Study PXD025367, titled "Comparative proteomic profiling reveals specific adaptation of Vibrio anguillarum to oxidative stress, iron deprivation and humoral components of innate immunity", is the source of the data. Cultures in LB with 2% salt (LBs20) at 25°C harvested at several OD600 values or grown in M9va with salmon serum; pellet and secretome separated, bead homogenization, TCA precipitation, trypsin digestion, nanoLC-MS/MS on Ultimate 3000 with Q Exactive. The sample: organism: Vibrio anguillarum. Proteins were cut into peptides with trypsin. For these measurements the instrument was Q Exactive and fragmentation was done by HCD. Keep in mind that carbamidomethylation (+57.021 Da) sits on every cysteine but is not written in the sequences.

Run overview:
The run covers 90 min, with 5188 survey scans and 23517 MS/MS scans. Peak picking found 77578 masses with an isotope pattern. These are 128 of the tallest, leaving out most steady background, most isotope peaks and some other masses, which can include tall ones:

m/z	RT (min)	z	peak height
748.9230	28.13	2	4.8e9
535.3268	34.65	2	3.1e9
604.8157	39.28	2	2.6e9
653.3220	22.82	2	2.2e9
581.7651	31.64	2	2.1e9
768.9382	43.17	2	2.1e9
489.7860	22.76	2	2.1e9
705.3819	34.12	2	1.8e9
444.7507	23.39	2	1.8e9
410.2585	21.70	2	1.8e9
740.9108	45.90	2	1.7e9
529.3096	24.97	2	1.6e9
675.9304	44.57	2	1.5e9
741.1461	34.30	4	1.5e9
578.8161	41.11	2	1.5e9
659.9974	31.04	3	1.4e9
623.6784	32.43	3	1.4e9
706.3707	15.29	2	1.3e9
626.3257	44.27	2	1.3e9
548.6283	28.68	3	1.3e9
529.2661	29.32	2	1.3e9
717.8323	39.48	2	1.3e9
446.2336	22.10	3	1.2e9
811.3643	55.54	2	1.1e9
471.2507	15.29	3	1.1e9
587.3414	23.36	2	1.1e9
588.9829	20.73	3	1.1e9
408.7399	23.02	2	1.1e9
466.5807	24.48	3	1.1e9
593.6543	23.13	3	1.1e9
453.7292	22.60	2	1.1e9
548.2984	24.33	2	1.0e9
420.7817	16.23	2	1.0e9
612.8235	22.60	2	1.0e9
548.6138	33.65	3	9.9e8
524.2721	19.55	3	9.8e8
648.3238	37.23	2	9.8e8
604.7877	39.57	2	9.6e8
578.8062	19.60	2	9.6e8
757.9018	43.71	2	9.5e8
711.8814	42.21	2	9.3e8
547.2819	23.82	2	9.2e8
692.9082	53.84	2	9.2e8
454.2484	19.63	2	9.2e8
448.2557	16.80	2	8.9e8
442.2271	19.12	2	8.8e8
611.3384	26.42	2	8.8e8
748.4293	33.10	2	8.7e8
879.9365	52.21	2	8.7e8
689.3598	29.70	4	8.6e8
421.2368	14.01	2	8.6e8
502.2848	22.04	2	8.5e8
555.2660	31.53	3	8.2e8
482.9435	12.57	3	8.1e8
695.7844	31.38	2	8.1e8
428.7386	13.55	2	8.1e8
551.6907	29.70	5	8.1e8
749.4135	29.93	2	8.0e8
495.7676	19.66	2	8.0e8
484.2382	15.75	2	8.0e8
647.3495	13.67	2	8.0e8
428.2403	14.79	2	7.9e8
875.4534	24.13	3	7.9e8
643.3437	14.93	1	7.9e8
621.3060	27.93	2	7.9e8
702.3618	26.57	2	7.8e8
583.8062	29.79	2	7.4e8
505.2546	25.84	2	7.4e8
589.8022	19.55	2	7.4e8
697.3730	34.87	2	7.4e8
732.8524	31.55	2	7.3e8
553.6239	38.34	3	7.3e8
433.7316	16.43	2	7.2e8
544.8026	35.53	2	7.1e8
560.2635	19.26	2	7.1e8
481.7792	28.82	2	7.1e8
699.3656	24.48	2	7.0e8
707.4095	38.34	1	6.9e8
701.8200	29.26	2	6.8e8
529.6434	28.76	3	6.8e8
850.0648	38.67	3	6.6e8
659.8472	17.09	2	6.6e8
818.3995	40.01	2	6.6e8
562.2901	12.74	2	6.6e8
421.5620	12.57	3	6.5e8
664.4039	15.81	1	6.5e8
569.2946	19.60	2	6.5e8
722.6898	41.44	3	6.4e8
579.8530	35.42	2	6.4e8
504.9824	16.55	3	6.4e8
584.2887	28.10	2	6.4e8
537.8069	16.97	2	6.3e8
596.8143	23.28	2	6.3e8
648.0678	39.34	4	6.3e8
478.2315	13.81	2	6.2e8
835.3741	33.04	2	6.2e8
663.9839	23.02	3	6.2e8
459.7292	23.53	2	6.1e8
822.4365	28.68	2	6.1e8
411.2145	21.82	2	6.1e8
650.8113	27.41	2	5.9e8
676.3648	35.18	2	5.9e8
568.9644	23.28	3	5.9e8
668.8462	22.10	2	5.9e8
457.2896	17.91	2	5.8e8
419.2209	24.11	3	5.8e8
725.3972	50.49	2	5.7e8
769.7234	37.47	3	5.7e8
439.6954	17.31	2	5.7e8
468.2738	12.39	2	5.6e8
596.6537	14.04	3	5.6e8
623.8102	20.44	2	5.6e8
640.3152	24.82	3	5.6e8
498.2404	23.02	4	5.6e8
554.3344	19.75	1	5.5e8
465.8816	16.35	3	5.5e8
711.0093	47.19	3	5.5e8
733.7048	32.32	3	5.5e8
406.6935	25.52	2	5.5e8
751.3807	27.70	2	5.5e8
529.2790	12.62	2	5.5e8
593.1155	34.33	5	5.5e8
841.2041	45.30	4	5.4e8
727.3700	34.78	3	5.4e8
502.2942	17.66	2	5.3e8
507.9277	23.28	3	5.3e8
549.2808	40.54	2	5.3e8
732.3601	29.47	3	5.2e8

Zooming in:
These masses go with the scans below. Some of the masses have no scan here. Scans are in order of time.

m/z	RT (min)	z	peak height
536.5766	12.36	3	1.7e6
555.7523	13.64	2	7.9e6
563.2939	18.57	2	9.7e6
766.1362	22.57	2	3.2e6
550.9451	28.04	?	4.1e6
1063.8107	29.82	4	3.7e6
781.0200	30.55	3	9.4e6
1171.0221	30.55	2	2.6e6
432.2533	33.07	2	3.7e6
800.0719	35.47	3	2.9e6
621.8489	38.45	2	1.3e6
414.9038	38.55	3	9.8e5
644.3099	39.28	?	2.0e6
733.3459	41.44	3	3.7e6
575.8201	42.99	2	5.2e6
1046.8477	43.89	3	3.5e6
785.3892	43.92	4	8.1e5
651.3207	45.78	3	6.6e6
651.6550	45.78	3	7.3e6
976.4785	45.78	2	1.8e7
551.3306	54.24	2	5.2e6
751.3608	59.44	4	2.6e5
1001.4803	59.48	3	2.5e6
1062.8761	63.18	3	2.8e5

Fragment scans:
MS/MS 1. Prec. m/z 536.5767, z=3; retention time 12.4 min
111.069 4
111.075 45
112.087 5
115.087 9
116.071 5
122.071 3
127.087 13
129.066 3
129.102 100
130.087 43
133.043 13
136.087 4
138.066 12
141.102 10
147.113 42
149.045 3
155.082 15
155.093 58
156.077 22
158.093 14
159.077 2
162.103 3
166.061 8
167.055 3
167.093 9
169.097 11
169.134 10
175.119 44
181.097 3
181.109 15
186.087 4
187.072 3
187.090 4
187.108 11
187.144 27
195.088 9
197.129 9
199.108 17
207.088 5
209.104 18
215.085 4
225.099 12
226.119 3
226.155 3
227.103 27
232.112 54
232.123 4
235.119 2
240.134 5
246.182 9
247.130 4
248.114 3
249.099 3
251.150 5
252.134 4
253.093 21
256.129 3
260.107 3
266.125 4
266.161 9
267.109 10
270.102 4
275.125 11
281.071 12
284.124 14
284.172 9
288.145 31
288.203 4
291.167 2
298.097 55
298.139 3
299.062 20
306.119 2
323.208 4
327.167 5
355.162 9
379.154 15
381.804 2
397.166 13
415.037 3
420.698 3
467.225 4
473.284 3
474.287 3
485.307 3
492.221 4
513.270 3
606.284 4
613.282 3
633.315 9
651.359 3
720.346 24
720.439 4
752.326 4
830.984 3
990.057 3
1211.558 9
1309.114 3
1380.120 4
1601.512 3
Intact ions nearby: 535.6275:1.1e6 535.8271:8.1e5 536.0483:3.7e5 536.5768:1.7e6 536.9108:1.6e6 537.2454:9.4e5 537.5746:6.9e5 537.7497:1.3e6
Rank 1: HCVPEGAHSCGQIR (very strong)
Interpreted peaks: 175.119 [y1+ +R]; 288.203 [y2+ +I]; 473.284 [y4+ +GQ]; 633.315 [y5+ +C]; 720.346 [y6+ +S]; 1211.558 [y11+]; 606.284 [y11++]; 298.097 [b2+ +HC]; 397.166 [b3+ +V]; 158.093 [y1-NH3+]; 420.698 [y7-NH3++]; 379.154 [b3-H2O+]; 270.102 [a2+]; 112.087 [imm R-NH3]; 133.043 [imm C(cam)]

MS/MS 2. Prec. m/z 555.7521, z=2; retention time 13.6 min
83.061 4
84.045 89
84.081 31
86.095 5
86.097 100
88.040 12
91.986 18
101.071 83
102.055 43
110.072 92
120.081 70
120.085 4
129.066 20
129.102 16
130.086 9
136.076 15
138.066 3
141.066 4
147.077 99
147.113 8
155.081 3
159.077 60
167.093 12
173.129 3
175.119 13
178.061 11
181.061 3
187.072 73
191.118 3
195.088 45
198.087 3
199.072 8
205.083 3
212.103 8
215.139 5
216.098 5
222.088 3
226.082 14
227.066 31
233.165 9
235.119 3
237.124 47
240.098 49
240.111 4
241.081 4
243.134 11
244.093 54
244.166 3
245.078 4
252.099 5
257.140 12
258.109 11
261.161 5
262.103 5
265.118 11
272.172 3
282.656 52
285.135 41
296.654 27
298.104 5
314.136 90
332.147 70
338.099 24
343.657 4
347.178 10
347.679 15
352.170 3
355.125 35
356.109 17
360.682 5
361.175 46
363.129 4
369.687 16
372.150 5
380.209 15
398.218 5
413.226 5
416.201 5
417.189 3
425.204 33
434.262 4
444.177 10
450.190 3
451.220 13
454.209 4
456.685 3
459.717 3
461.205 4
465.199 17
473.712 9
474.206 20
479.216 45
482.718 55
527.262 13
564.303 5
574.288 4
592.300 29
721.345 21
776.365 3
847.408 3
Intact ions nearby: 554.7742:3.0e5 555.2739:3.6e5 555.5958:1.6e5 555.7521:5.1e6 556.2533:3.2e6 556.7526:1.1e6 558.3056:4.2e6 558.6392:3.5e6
Rank 1: GHHFLEQDAG (very strong)
Interpreted peaks: 147.077 [y2+ +AG]; 262.103 [y3+ +D]; 195.088 [b2+ +GH]; 332.147 [b3+ +H]; 479.216 [b4+ +F]; 592.300 [b5+ +L]; 296.654 [b5++]; 721.345 [b6+ +E]; 361.175 [b6++]; 425.204 [b7++ +Q]; 482.718 [b8++ +D]; 129.066 [y2-H2O+]; 244.093 [y3-H2O+]; 372.150 [y4-H2O+]; 314.136 [b3-H2O+]; 461.205 [b4-H2O+]; 574.288 [b5-H2O+]; 352.170 [b6-H2O++]; 416.201 [b7-H2O++]; 473.712 [b8-H2O++]; 474.206 [b8-NH3++]; 167.093 [a2+]; 451.220 [a4+]; 564.303 [a5+]; 159.077 [DA-CO internal]; 187.072 [DA internal]; 215.139 [LE-CO internal]; 233.165 [FL-CO internal]; 240.098 [EQ-H2O internal]; 243.134 [LE internal]; 257.140 [HF-CO internal]; 258.109 [EQ internal]; 261.161 [FL internal]; 285.135 [HF internal]; 398.218 [HFL internal]; 527.262 [HFLE internal]; 84.045 [imm E-H2O]; 86.097 [imm L/I]; 88.040 [imm D]; 101.071 [imm Q]; 102.055 [imm E]; 110.072 [imm H]; 120.081 [imm F]

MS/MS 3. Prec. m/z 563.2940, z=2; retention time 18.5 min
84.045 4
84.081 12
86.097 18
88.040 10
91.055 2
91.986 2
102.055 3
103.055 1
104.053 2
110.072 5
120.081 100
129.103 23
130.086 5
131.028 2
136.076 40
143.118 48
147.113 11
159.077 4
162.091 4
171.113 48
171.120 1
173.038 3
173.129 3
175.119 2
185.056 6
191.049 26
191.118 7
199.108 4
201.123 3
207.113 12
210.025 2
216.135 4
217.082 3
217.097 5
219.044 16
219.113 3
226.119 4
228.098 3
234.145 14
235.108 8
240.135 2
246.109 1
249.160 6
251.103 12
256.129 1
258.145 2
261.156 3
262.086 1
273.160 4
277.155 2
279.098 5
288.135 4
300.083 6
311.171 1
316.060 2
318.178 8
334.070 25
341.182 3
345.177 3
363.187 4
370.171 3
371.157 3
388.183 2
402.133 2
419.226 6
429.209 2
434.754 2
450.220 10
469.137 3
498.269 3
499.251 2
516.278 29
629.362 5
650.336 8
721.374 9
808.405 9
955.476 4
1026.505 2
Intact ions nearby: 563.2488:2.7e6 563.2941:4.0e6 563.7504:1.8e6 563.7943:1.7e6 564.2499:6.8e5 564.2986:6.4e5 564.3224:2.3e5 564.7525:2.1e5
Rank 1: VAFSASLSESK (very strong)
Interpreted peaks: 147.113 [y1+ +K]; 234.145 [y2+ +S]; 363.187 [y3+ +E]; 450.220 [y4+ +S]; 650.336 [y6+ +SL]; 721.374 [y7+ +A]; 808.405 [y8+ +S]; 955.476 [y9+ +F]; 1026.505 [y10+ +A]; 171.113 [b2+ +VA]; 318.178 [b3+ +F]; 129.103 [y1-H2O+]; 130.086 [y1-NH3+]; 216.135 [y2-H2O+]; 345.177 [y3-H2O+]; 143.118 [a2+]; 159.077 [SA internal]; 173.129 [SL-CO internal]; 191.118 [AF-CO internal]; 201.123 [SL internal]; 207.113 [FS-CO internal]; 217.082 [SE internal]; 217.097 [FS-H2O internal]; 219.113 [AF internal]; 228.098 [SAS-H2O internal]; 235.108 [FS internal]; 246.109 [SAS internal]; 84.045 [imm E-H2O]; 84.081 [imm K-NH3]; 86.097 [imm L/I]; 102.055 [imm E]; 120.081 [imm F]

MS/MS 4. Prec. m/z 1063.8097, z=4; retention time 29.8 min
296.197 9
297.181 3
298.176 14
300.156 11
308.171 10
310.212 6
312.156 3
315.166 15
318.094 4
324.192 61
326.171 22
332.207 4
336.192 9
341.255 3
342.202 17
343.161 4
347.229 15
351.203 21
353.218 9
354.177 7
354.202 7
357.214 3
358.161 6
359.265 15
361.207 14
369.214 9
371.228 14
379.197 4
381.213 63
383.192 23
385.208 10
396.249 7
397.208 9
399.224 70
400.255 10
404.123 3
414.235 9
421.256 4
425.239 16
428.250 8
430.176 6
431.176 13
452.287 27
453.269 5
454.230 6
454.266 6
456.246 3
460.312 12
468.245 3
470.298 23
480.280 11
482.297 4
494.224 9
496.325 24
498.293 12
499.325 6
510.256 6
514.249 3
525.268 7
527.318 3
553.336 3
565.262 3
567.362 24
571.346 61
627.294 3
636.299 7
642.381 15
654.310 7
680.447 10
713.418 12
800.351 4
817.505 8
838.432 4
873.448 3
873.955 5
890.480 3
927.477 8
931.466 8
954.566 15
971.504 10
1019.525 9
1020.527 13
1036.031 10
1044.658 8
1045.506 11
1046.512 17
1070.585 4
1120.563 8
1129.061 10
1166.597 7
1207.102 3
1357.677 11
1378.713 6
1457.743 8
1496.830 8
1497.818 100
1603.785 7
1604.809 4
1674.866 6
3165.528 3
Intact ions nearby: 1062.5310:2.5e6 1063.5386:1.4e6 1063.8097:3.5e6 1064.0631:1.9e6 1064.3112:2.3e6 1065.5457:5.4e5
Rank 1: unidentified

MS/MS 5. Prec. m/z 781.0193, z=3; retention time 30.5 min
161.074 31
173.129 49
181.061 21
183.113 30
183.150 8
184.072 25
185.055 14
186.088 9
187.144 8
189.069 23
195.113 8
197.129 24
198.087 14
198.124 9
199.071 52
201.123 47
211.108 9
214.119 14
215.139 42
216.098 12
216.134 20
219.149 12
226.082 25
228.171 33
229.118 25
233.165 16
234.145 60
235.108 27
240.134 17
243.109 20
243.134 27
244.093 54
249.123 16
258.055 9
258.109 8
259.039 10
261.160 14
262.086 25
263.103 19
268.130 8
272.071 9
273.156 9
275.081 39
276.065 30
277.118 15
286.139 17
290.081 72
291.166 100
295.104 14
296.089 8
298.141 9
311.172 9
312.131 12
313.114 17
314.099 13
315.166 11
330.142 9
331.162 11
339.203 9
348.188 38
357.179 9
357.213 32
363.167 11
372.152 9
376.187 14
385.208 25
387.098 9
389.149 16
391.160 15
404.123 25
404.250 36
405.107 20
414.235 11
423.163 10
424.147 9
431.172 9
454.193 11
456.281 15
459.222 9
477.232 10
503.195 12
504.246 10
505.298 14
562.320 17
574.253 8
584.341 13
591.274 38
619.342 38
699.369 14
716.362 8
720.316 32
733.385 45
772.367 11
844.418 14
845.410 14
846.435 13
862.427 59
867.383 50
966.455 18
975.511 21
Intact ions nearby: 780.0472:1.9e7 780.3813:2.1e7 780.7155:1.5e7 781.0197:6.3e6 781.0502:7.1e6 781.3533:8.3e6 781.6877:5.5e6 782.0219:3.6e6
Rank 1: GMGGQEIVTVNCEVFENENSK (very strong)
Interpreted peaks: 234.145 [y2+ +SK]; 348.188 [y3+ +N]; 477.232 [y4+ +E]; 591.274 [y5+ +N]; 720.316 [y6+ +E]; 867.383 [y7+ +F]; 966.455 [y8+ +V]; 189.069 [b2+ +GM]; 431.172 [b5+ +GGQ]; 772.367 [b8+ +EIV]; 216.134 [y2-H2O+]; 331.162 [y3-NH3+]; 459.222 [y4-H2O+]; 574.253 [y5-NH3+]; 161.074 [a2+]

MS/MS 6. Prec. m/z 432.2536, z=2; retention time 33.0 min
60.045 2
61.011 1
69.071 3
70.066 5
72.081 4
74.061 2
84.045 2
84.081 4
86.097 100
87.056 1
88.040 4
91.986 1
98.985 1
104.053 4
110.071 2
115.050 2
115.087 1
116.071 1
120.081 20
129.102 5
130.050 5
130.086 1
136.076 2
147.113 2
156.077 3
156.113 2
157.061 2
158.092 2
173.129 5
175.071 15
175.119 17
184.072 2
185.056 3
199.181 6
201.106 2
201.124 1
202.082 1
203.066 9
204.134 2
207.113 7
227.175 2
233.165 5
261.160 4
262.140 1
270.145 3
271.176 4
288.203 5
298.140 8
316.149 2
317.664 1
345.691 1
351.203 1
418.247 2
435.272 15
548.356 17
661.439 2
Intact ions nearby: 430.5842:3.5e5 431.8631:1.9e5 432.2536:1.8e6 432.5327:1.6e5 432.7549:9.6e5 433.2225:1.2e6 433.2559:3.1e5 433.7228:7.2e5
Rank 1: DSILFIR (very strong)
Interpreted peaks: 175.119 [y1+ +R]; 288.203 [y2+ +I]; 435.272 [y3+ +F]; 548.356 [y4+ +L]; 661.439 [y5+ +I]; 203.066 [b2+ +DS]; 316.149 [b3+ +I]; 158.092 [y1-NH3+]; 271.176 [y2-NH3+]; 418.247 [y3-NH3+]; 185.056 [b2-H2O+]; 298.140 [b3-H2O+]; 88.040 [a1+]; 175.071 [a2+]; 173.129 [SI-CO internal]; 199.181 [IL-CO internal]; 201.124 [SI internal]; 227.175 [IL internal]; 233.165 [LF-CO internal]; 261.160 [LF internal]; 60.045 [imm S]; 86.097 [imm L/I]; 120.081 [imm F]

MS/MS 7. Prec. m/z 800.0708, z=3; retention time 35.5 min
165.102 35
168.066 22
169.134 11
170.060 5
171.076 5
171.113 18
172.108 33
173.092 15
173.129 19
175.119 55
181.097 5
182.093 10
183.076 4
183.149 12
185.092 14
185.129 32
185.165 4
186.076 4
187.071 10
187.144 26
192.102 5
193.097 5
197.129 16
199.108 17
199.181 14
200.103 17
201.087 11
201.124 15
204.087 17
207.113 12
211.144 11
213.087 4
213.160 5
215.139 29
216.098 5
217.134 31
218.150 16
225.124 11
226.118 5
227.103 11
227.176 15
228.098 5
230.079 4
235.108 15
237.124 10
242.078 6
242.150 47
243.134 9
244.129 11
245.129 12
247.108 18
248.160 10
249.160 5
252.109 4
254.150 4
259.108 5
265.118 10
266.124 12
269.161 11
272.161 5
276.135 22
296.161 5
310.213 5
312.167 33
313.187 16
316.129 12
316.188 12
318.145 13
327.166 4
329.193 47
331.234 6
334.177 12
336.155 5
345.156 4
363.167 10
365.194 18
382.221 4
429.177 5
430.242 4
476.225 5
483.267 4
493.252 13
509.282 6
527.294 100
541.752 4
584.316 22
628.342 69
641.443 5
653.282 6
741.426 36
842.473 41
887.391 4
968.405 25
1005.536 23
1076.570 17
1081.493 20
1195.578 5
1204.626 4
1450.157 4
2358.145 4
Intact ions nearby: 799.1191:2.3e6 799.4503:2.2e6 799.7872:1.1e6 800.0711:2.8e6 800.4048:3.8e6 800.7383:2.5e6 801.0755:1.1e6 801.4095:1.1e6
Rank 1: LNHQCWEILQAYTITPTPGR (very strong)
Interpreted peaks: 175.119 [y1+ +R]; 329.193 [y3+ +PG]; 165.102 [y3++]; 430.242 [y4+ +T]; 527.294 [y5+ +P]; 628.342 [y6+ +T]; 741.426 [y7+ +I]; 842.473 [y8+ +T]; 1005.536 [y9+ +Y]; 1076.570 [y10+ +A]; 1204.626 [y11+ +Q]; 365.194 [b3+ +LNH]; 493.252 [b4+ +Q]; 653.282 [b5+ +C]; 968.405 [b7+ +WE]; 1081.493 [b8+ +I]; 312.167 [y3-NH3+]; 207.113 [y4-NH3++]; 509.282 [y5-H2O+]; 476.225 [b4-NH3+]; 296.161 [PTP internal]; 313.187 [LQA internal]; 316.188 [TIT internal]; 318.145 [AYT-H2O internal]; 336.155 [AYT internal]; 363.167 [QAY internal]

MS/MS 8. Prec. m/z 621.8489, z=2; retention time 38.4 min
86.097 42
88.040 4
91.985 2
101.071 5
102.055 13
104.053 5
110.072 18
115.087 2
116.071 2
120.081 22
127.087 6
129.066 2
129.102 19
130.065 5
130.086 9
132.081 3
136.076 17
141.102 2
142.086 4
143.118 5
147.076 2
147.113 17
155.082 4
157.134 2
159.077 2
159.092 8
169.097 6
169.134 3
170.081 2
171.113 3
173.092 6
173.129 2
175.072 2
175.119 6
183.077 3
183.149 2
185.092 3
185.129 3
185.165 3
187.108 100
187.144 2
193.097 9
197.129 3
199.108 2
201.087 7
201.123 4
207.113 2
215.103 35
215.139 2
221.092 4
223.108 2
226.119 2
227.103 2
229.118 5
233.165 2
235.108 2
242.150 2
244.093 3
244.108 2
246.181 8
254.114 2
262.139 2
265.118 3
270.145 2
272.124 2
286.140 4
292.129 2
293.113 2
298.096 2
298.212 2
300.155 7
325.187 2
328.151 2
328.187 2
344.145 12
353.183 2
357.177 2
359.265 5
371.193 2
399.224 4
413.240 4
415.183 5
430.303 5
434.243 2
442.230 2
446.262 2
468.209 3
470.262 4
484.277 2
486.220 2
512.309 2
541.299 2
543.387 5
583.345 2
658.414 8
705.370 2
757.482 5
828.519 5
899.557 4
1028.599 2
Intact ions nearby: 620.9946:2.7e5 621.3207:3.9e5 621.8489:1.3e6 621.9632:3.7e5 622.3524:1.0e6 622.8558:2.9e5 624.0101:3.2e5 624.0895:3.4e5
Rank 1: DVEAAVDLALVK (strong)
Interpreted peaks: 147.113 [y1+ +K]; 246.181 [y2+ +V]; 359.265 [y3+ +L]; 430.303 [y4+ +A]; 543.387 [y5+ +L]; 658.414 [y6+ +D]; 757.482 [y7+ +V]; 828.519 [y8+ +A]; 899.557 [y9+ +A]; 1028.599 [y10+ +E]; 215.103 [b2+ +DV]; 344.145 [b3+ +E]; 415.183 [b4+ +A]; 486.220 [b5+ +A]; 129.102 [y1-H2O+]; 130.086 [y1-NH3+]; 468.209 [b5-H2O+]; 88.040 [a1+]; 187.108 [a2+]; 143.118 [AV-CO internal]; 157.134 [LA-CO internal]; 171.113 [AV internal]; 173.092 [EA-CO internal]; 183.077 [EA-H2O internal]; 185.129 [LA internal]; 201.087 [EA internal]; 201.123 [VE-CO internal]; 229.118 [VE internal]; 242.150 [AAV internal]; 254.114 [EAA-H2O internal]; 272.124 [EAA internal]; 286.140 [AVD internal]; 298.212 [LAL internal]; 300.155 [VEA internal]; 328.187 [VDL internal]; 357.177 [AAVD internal]; 371.193 [VEAA internal]; 399.224 [AVDL internal]; 413.240 [DLAL internal]; 86.097 [imm L/I]; 102.055 [imm E]

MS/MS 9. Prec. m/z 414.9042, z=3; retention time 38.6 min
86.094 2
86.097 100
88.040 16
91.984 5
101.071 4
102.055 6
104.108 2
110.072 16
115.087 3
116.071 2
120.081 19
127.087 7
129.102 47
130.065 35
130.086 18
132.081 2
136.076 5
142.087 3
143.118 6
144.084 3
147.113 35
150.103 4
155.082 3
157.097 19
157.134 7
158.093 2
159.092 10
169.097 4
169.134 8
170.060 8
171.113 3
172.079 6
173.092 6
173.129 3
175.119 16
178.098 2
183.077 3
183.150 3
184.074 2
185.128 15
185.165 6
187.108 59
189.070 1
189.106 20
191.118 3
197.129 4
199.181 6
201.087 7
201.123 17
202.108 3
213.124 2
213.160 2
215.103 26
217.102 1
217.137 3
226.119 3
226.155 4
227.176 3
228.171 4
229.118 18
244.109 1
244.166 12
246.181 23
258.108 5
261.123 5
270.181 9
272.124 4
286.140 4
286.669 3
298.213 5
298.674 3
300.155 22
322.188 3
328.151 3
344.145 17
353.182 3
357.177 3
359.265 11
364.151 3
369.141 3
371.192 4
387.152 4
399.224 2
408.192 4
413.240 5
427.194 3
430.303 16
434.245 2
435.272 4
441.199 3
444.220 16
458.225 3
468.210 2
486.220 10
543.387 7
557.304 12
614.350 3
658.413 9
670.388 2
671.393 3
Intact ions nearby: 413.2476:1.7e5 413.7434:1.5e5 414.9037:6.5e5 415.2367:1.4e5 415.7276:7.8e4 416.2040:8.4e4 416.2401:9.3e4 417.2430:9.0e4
The same neutral mass as scan 8, in a different charge state and at about the same time. Recurring here: scan 8's b3+, b5+, y1+, y2+, y3+, y4+, y5+ and y6+.
Rank 1: DVEAAVDLALVK (very strong)
Interpreted peaks: 147.113 [y1+ +K]; 246.181 [y2+ +V]; 359.265 [y3+ +L]; 430.303 [y4+ +A]; 543.387 [y5+ +L]; 658.413 [y6+ +D]; 215.103 [b2+ +DV]; 344.145 [b3+ +E]; 486.220 [b5+ +AA]; 129.102 [y1-H2O+]; 130.086 [y1-NH3+]; 228.171 [y2-H2O+]; 468.210 [b5-H2O+]; 88.040 [a1+]; 187.108 [a2+]; 458.225 [a5+]; 272.124 [EAA internal]; 286.140 [AVD internal]; 298.213 [LAL internal]; 300.155 [VEA internal]; 357.177 [AAVD internal]; 371.192 [VEAA internal]; 399.224 [AVDL internal]; 413.240 [DLAL internal]; 86.097 [imm L/I]; 102.055 [imm E]

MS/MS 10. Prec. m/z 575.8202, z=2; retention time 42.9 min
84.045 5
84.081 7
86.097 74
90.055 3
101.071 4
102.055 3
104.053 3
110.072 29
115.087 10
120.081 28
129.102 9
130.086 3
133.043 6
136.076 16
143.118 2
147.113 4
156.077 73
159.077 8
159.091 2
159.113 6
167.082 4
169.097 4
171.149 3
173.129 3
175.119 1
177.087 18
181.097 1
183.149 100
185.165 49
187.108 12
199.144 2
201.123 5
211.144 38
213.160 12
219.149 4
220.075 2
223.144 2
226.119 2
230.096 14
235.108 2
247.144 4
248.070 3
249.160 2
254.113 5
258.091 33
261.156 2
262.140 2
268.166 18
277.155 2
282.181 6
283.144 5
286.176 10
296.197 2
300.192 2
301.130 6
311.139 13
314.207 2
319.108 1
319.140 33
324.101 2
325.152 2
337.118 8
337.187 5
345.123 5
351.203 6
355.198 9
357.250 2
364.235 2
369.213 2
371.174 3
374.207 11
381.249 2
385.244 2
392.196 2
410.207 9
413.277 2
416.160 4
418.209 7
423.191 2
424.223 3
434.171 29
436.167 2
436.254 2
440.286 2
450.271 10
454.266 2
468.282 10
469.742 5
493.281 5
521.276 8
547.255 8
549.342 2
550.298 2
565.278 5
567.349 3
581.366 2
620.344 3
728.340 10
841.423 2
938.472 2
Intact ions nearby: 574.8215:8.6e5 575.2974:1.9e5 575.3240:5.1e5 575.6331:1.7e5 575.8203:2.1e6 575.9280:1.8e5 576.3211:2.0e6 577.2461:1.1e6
Rank 1: VLPIYFVYH (very strong)
Interpreted peaks: 156.077 [y1+ +H]; 319.140 [y2+ +Y]; 418.209 [y3+ +V]; 565.278 [y4+ +F]; 283.144 [y4++]; 728.340 [y5+ +Y]; 841.423 [y6+ +I]; 938.472 [y7+ +P]; 469.742 [y7++]; 213.160 [b2+ +VL]; 301.130 [y2-H2O+]; 185.165 [a2+]; 374.207 [PIY internal]; 410.207 [YFV internal]; 424.223 [IYF internal]; 521.276 [PIYF internal]; 620.344 [PIYFV internal]; 86.097 [imm L/I]; 110.072 [imm H]; 120.081 [imm F]; 136.076 [imm Y]

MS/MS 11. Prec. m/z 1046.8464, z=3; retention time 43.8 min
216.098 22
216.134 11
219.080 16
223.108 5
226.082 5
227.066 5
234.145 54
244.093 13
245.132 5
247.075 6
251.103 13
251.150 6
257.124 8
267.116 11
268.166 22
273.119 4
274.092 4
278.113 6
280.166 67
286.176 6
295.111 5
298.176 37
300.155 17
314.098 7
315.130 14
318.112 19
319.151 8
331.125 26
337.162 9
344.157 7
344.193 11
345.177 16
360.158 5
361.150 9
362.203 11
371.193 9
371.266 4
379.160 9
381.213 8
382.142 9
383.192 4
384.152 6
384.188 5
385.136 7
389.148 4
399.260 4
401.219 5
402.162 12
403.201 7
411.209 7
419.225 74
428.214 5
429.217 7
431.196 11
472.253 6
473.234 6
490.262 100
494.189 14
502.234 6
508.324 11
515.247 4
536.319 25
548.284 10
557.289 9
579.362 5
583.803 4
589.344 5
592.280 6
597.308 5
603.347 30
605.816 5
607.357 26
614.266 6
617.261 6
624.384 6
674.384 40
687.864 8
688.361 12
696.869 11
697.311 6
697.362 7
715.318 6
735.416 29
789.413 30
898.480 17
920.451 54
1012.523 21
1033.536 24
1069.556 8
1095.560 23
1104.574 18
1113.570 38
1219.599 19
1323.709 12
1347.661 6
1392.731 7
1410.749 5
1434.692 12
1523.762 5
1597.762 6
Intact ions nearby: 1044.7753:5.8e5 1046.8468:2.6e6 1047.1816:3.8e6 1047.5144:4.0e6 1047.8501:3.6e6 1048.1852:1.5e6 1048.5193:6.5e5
Rank 1: ATIIHAQYNTPISMYSQDAIMDAIAGQSK (very strong)
Interpreted peaks: 234.145 [y2+ +SK]; 362.203 [y3+ +Q]; 419.225 [y4+ +G]; 490.262 [y5+ +A]; 603.347 [y6+ +I]; 674.384 [y7+ +A]; 789.413 [y8+ +D]; 920.451 [y9+ +M]; 1033.536 [y10+ +I]; 1104.574 [y11+ +A]; 1219.599 [y12+ +D]; 1347.661 [y13+ +Q]; 1434.692 [y14+ +S]; 1597.762 [y15+ +Y]; 286.176 [b3+ +ATI]; 399.260 [b4+ +I]; 536.319 [b5+ +H]; 607.357 [b6+ +A]; 735.416 [b7+ +Q]; 898.480 [b8+ +Y]; 1012.523 [b9+ +N]; 1113.570 [b10+ +T]; 557.289 [b10++]; 605.816 [b11++ +P]; 1323.709 [b12+ +I]; 1410.749 [b13+ +S]; 216.134 [y2-H2O+]; 344.193 [y3-H2O+]; 345.177 [y3-NH3+]; 401.219 [y4-H2O+]; 472.253 [y5-H2O+]; 473.234 [y5-NH3+]; 268.166 [b3-H2O+]; 589.344 [b6-H2O+]; 1095.560 [b10-H2O+]; 548.284 [b10-H2O++]; 597.308 [b11-NH3++]; 1392.731 [b13-H2O+]; 696.869 [b13-H2O++]; 697.362 [b13-NH3++]; 1523.762 [b14-H2O+]; 371.266 [a4+]; 508.324 [a5+]; 579.362 [a6+]; 216.098 [NT internal]; 219.080 [SM internal]; 223.108 [YS-CO internal]; 244.093 [QD internal]; 245.132 [IM internal]; 247.075 [MD internal]; 251.103 [YS internal]; 251.150 [IH internal]; 257.124 [AGQ internal]; 267.116 [MY-CO internal]; 273.119 [GQS internal]; 278.113 [YN internal]; 280.166 [PIS-H2O internal]; 295.111 [MY internal]; 298.176 [PIS internal]; 300.155 [DAI internal]; 315.130 [QDA internal]; 318.112 [MDA internal]; 331.125 [SQD internal]; 337.162 [HAQ internal]; 344.157 [AGQS internal]; 360.158 [IMD internal]; 361.150 [YNT-H2O internal]; 371.193 [DAIA internal]; 379.160 [YNT internal]; 382.142 [SMY internal]; 402.162 [SQDA internal]; 428.214 [QDAI internal]; 429.217 [PISM internal]; 431.196 [DAIM internal]; 494.189 [YSQD internal]; 592.280 [PISMY internal]

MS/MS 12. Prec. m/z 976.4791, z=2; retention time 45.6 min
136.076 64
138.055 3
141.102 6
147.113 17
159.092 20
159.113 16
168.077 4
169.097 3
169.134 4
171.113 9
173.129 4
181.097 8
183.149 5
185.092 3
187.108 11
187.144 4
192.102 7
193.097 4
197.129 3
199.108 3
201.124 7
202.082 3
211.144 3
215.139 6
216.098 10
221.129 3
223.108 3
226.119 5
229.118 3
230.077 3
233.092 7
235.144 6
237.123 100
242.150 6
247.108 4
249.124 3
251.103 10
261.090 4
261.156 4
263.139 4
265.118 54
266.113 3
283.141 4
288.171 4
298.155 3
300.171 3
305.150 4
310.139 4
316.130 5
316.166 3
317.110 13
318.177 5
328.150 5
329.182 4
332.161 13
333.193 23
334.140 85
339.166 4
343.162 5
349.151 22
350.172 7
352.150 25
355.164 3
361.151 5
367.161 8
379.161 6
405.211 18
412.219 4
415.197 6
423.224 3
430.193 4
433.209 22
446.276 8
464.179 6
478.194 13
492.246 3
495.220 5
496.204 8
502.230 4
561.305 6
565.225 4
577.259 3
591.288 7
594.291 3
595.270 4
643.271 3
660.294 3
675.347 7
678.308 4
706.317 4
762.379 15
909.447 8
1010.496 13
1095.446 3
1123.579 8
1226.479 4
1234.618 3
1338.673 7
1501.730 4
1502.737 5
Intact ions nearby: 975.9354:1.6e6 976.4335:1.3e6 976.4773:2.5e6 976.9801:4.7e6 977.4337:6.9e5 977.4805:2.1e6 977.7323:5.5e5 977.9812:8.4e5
Rank 1: TYSVYSQLTFSNDLWK (very strong)
Interpreted peaks: 147.113 [y1+ +K]; 333.193 [y2+ +W]; 446.276 [y3+ +L]; 561.305 [y4+ +D]; 675.347 [y5+ +N]; 762.379 [y6+ +S]; 909.447 [y7+ +F]; 1010.496 [y8+ +T]; 1123.579 [y9+ +L]; 1338.673 [y11+ +SQ]; 1501.730 [y12+ +Y]; 265.118 [b2+ +TY]; 352.150 [b3+ +S]; 316.166 [y2-NH3+]; 1234.618 [y10-NH3+]; 247.108 [b2-H2O+]; 334.140 [b3-H2O+]; 433.209 [b4-H2O+]; 237.123 [a2+]; 159.113 [SV-CO internal]; 169.097 [SV-H2O internal]; 187.108 [SV internal]; 187.144 [LT-CO internal]; 197.129 [LT-H2O internal]; 201.124 [DL-CO internal]; 202.082 [SN internal]; 215.139 [LT internal]; 216.098 [SQ internal]; 221.129 [TF-CO internal]; 223.108 [YS-CO internal]; 229.118 [DL internal]; 230.077 [ND internal]; 233.092 [YS-H2O internal]; 235.144 [VY-CO internal]; 242.150 [QL internal]; 249.124 [TF internal]; 251.103 [YS internal]; 263.139 [VY internal]; 300.171 [LW internal]; 317.110 [SND internal]; 329.182 [SQL internal]; 332.161 [YSV-H2O internal]; 343.162 [NDL internal]; 349.151 [FSN internal]; 350.172 [YSV internal]; 361.151 [YSQ-H2O internal]; 379.161 [YSQ internal]; 415.197 [DLW internal]; 430.193 [SNDL internal]; 464.179 [FSND internal]; 492.246 [YSQL internal]; 136.076 [imm Y]; 159.092 [imm W]; 1502.737 [y12+ 13C]
Probably mixed in: QGPTEVLMEMEDWSGNK (2+, m/z 975.93): 261.156 [y2+]; 283.141 [b3+]; 318.177 [y3+]; 405.211 [y4+]; 591.288 [y5+]; 706.317 [y6+]; 1095.446 [y9+]; 1226.479 [y10+]

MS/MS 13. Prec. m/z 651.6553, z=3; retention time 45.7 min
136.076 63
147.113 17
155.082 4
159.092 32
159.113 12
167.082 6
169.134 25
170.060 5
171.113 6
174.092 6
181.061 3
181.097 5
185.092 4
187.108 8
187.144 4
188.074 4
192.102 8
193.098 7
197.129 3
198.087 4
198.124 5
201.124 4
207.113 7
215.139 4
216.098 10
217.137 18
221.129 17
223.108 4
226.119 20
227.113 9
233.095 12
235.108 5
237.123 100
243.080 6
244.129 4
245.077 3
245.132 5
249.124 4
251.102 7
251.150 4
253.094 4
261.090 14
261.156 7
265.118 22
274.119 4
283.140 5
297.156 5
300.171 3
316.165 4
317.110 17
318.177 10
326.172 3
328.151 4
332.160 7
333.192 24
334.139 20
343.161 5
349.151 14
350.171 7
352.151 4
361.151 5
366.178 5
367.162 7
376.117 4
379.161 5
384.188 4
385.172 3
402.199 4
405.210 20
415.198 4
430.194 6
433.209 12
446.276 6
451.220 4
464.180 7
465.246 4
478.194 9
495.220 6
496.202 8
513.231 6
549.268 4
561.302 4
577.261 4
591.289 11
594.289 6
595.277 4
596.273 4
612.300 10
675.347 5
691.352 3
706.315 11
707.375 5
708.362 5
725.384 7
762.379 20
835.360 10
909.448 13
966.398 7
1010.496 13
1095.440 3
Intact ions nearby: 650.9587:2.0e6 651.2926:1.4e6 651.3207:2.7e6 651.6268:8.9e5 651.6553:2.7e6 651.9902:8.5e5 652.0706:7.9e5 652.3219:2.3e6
Rank 1: TYSVYSQLTFSNDLWK picked at isotope +1 (very strong)
Interpreted peaks: 147.113 [y1+ +K]; 333.192 [y2+ +W]; 446.276 [y3+ +L]; 561.302 [y4+ +D]; 675.347 [y5+ +N]; 762.379 [y6+ +S]; 909.448 [y7+ +F]; 1010.496 [y8+ +T]; 265.118 [b2+ +TY]; 352.151 [b3+ +S]; 451.220 [b4+ +V]; 316.165 [y2-NH3+]; 334.139 [b3-H2O+]; 433.209 [b4-H2O+]; 596.273 [b5-H2O+]; 237.123 [a2+]; 317.110 [SND internal]; 332.160 [YSV-H2O internal]; 343.161 [NDL internal]; 349.151 [FSN internal]; 350.171 [YSV internal]; 361.151 [YSQ-H2O internal]; 379.161 [YSQ internal]; 415.198 [DLW internal]; 430.194 [SNDL internal]; 464.180 [FSND internal]; 513.231 [YSVY internal]; 136.076 [imm Y]; 159.092 [imm W]

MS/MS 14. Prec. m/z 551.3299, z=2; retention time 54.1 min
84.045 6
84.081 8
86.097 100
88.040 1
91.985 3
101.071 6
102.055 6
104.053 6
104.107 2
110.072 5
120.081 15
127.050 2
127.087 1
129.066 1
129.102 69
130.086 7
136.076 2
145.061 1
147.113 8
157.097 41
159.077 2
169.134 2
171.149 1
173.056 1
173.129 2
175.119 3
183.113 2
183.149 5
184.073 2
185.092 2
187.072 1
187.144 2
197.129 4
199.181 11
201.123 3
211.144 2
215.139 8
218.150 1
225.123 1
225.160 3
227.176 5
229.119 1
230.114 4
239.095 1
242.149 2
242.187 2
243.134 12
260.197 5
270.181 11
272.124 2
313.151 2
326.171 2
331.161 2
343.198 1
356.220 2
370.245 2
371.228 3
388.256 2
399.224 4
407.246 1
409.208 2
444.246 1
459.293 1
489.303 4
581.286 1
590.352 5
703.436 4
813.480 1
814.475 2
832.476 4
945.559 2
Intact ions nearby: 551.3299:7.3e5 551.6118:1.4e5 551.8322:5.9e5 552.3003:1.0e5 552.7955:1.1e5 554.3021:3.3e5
Rank 1: [Carbamyl]-IIELTTQLK (strong)
Interpreted peaks: 147.113 [y1+ +K]; 260.197 [y2+ +L]; 388.256 [y3+ +Q]; 489.303 [y4+ +T]; 590.352 [y5+ +T]; 703.436 [y6+ +L]; 832.476 [y7+ +E]; 945.559 [y8+ +I]; 157.097 [b1+ +[Carbamyl]-I]; 270.181 [b2+ +I]; 399.224 [b3+ +E]; 130.086 [y1-NH3+]; 370.245 [y3-H2O+]; 129.102 [a1+]; 242.187 [a2+]; 371.228 [a3+]; 187.144 [LT-CO internal]; 197.129 [LT-H2O internal]; 215.139 [LT internal]; 225.123 [IE-H2O internal]; 230.114 [TQ internal]; 242.149 [QL internal]; 243.134 [IE internal]; 313.151 [TTQ-H2O internal]; 331.161 [TTQ internal]; 343.198 [TQL internal]; 356.220 [IEL internal]; 444.246 [LTTQ internal]; 84.045 [imm E-H2O]; 84.081 [imm K-NH3]; 86.097 [imm L/I]; 101.071 [imm Q]; 102.055 [imm E]

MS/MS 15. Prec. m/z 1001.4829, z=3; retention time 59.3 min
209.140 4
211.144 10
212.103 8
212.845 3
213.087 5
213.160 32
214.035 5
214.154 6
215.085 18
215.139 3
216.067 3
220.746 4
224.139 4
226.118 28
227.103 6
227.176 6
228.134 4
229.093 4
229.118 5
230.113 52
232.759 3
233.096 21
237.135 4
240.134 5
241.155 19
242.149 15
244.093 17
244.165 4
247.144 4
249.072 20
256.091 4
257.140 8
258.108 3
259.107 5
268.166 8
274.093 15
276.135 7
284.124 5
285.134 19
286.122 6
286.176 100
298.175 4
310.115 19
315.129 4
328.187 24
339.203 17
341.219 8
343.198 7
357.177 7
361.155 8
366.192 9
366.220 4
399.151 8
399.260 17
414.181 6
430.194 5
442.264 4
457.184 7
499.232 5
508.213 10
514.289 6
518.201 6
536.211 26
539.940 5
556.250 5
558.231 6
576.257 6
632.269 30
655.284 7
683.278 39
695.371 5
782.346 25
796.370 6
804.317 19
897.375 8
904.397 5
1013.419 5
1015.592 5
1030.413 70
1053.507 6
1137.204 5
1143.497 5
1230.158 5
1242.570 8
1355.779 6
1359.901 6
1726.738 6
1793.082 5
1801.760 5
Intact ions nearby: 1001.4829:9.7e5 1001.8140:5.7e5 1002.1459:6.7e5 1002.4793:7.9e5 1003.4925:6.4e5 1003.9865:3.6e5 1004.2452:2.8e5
Rank 1: SVVLDQANNFQAMTQLVIPEGDHFVDD (strong)
Interpreted peaks: 249.072 [y2+ +DD]; 632.269 [y5+ +HFV]; 804.317 [y7+ +GD]; 1030.413 [y9+ +PE]; 1143.497 [y10+ +I]; 1242.570 [y11+ +V]; 286.176 [b3+ +SVV]; 399.260 [b4+ +L]; 514.289 [b5+ +D]; 268.166 [b3-H2O+]; 695.371 [b7-H2O+]; 284.124 [PEG internal]; 310.115 [GDH internal]; 315.129 [DQA internal]; 328.187 [VLD internal]; 341.219 [QLV internal]; 343.198 [TQL internal]; 357.177 [LDQ internal]; 361.155 [MTQ internal]; 399.151 [PEGD internal]; 442.264 [TQLV internal]; 457.184 [GDHF internal]; 499.232 [DHFV internal]; 536.211 [PEGDH internal]; 683.278 [PEGDHF internal]

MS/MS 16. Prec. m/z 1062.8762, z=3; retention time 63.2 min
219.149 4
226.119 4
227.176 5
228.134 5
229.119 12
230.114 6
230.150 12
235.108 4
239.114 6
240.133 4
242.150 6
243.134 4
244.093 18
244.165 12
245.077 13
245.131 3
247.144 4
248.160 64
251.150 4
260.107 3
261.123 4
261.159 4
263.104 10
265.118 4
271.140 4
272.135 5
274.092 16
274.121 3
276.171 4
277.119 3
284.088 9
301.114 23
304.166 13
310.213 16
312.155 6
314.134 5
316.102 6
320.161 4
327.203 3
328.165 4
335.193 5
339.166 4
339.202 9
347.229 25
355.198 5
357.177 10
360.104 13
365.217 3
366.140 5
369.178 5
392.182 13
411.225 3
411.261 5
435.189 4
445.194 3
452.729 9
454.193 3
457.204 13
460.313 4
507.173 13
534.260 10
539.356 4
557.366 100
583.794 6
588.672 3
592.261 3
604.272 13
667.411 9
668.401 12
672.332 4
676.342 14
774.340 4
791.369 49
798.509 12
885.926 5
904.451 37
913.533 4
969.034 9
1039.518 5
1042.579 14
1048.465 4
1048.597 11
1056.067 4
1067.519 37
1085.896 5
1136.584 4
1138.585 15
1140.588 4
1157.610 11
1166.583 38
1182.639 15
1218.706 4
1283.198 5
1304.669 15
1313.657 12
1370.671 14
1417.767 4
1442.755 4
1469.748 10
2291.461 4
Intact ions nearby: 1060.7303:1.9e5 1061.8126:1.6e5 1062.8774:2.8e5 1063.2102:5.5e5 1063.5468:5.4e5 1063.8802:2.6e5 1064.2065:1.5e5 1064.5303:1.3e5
Rank 1: RDQYLDIYVFGVGNEIFDEDIQPLVTK (very strong)
Interpreted peaks: 248.160 [y2+ +TK]; 347.229 [y3+ +V]; 460.313 [y4+ +L]; 557.366 [y5+ +P]; 798.509 [y7+ +IQ]; 913.533 [y8+ +D]; 1042.579 [y9+ +E]; 1157.610 [y10+ +D]; 1304.669 [y11+ +F]; 1417.767 [y12+ +I]; 272.135 [b2+ +RD]; 676.342 [b5+ +QYL]; 791.369 [b6+ +D]; 904.451 [b7+ +I]; 452.729 [b7++]; 1067.519 [b8+ +Y]; 534.260 [b8++]; 1166.583 [b9+ +V]; 583.794 [b9++]; 1313.657 [b10+ +F]; 1370.671 [b11+ +G]; 1469.748 [b12+ +V]; 230.150 [y2-H2O+]; 539.356 [y5-H2O+]; 667.411 [y6-H2O+]; 668.401 [y6-NH3+]; 1140.588 [y10-NH3+]; 774.340 [b6-NH3+]; 1039.518 [a8+]; 1138.585 [a9+]; 219.149 [VF-CO internal]; 226.119 [QP internal]; 229.119 [LD internal]; 235.108 [FD-CO internal]; 242.150 [IQ internal]; 243.134 [EI internal]; 244.093 [DQ internal]; 245.077 [DE internal]; 247.144 [VF internal]; 261.159 [IF internal]; 263.104 [FD internal]; 271.140 [VGN internal]; 301.114 [GNE internal]; 304.166 [VFG internal]; 310.213 [PLV internal]; 328.165 [GVGN internal]; 339.166 [NEI-H2O internal]; 339.202 [IQP internal]; 357.177 [NEI internal]; 360.104 [DED internal]; 392.182 [YLD internal]; 411.261 [PLVT internal]; 507.173 [FDED internal]

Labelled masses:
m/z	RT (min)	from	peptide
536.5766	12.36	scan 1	HCVPEGAHSCGQIR
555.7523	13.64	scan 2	GHHFLEQDAG
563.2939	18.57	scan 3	VAFSASLSESK
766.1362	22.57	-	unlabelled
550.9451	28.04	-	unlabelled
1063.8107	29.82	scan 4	unlabelled
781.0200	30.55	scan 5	GMGGQEIVTVNCEVFENENSK
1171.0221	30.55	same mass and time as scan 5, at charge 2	GMGGQEIVTVNCEVFENENSK
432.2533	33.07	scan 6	DSILFIR
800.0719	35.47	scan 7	LNHQCWEILQAYTITPTPGR
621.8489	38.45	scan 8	DVEAAVDLALVK
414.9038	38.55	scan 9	DVEAAVDLALVK
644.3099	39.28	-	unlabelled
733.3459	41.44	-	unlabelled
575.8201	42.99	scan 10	VLPIYFVYH
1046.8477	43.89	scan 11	ATIIHAQYNTPISMYSQDAIMDAIAGQSK
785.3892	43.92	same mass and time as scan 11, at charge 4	ATIIHAQYNTPISMYSQDAIMDAIAGQSK
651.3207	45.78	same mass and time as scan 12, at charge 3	TYSVYSQLTFSNDLWK
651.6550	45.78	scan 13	TYSVYSQLTFSNDLWK picked at isotope +1
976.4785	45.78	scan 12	TYSVYSQLTFSNDLWK
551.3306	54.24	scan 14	[Carbamyl]-IIELTTQLK
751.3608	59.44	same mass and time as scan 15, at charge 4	SVVLDQANNFQAMTQLVIPEGDHFVDD
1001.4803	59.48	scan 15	SVVLDQANNFQAMTQLVIPEGDHFVDD
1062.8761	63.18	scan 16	RDQYLDIYVFGVGNEIFDEDIQPLVTK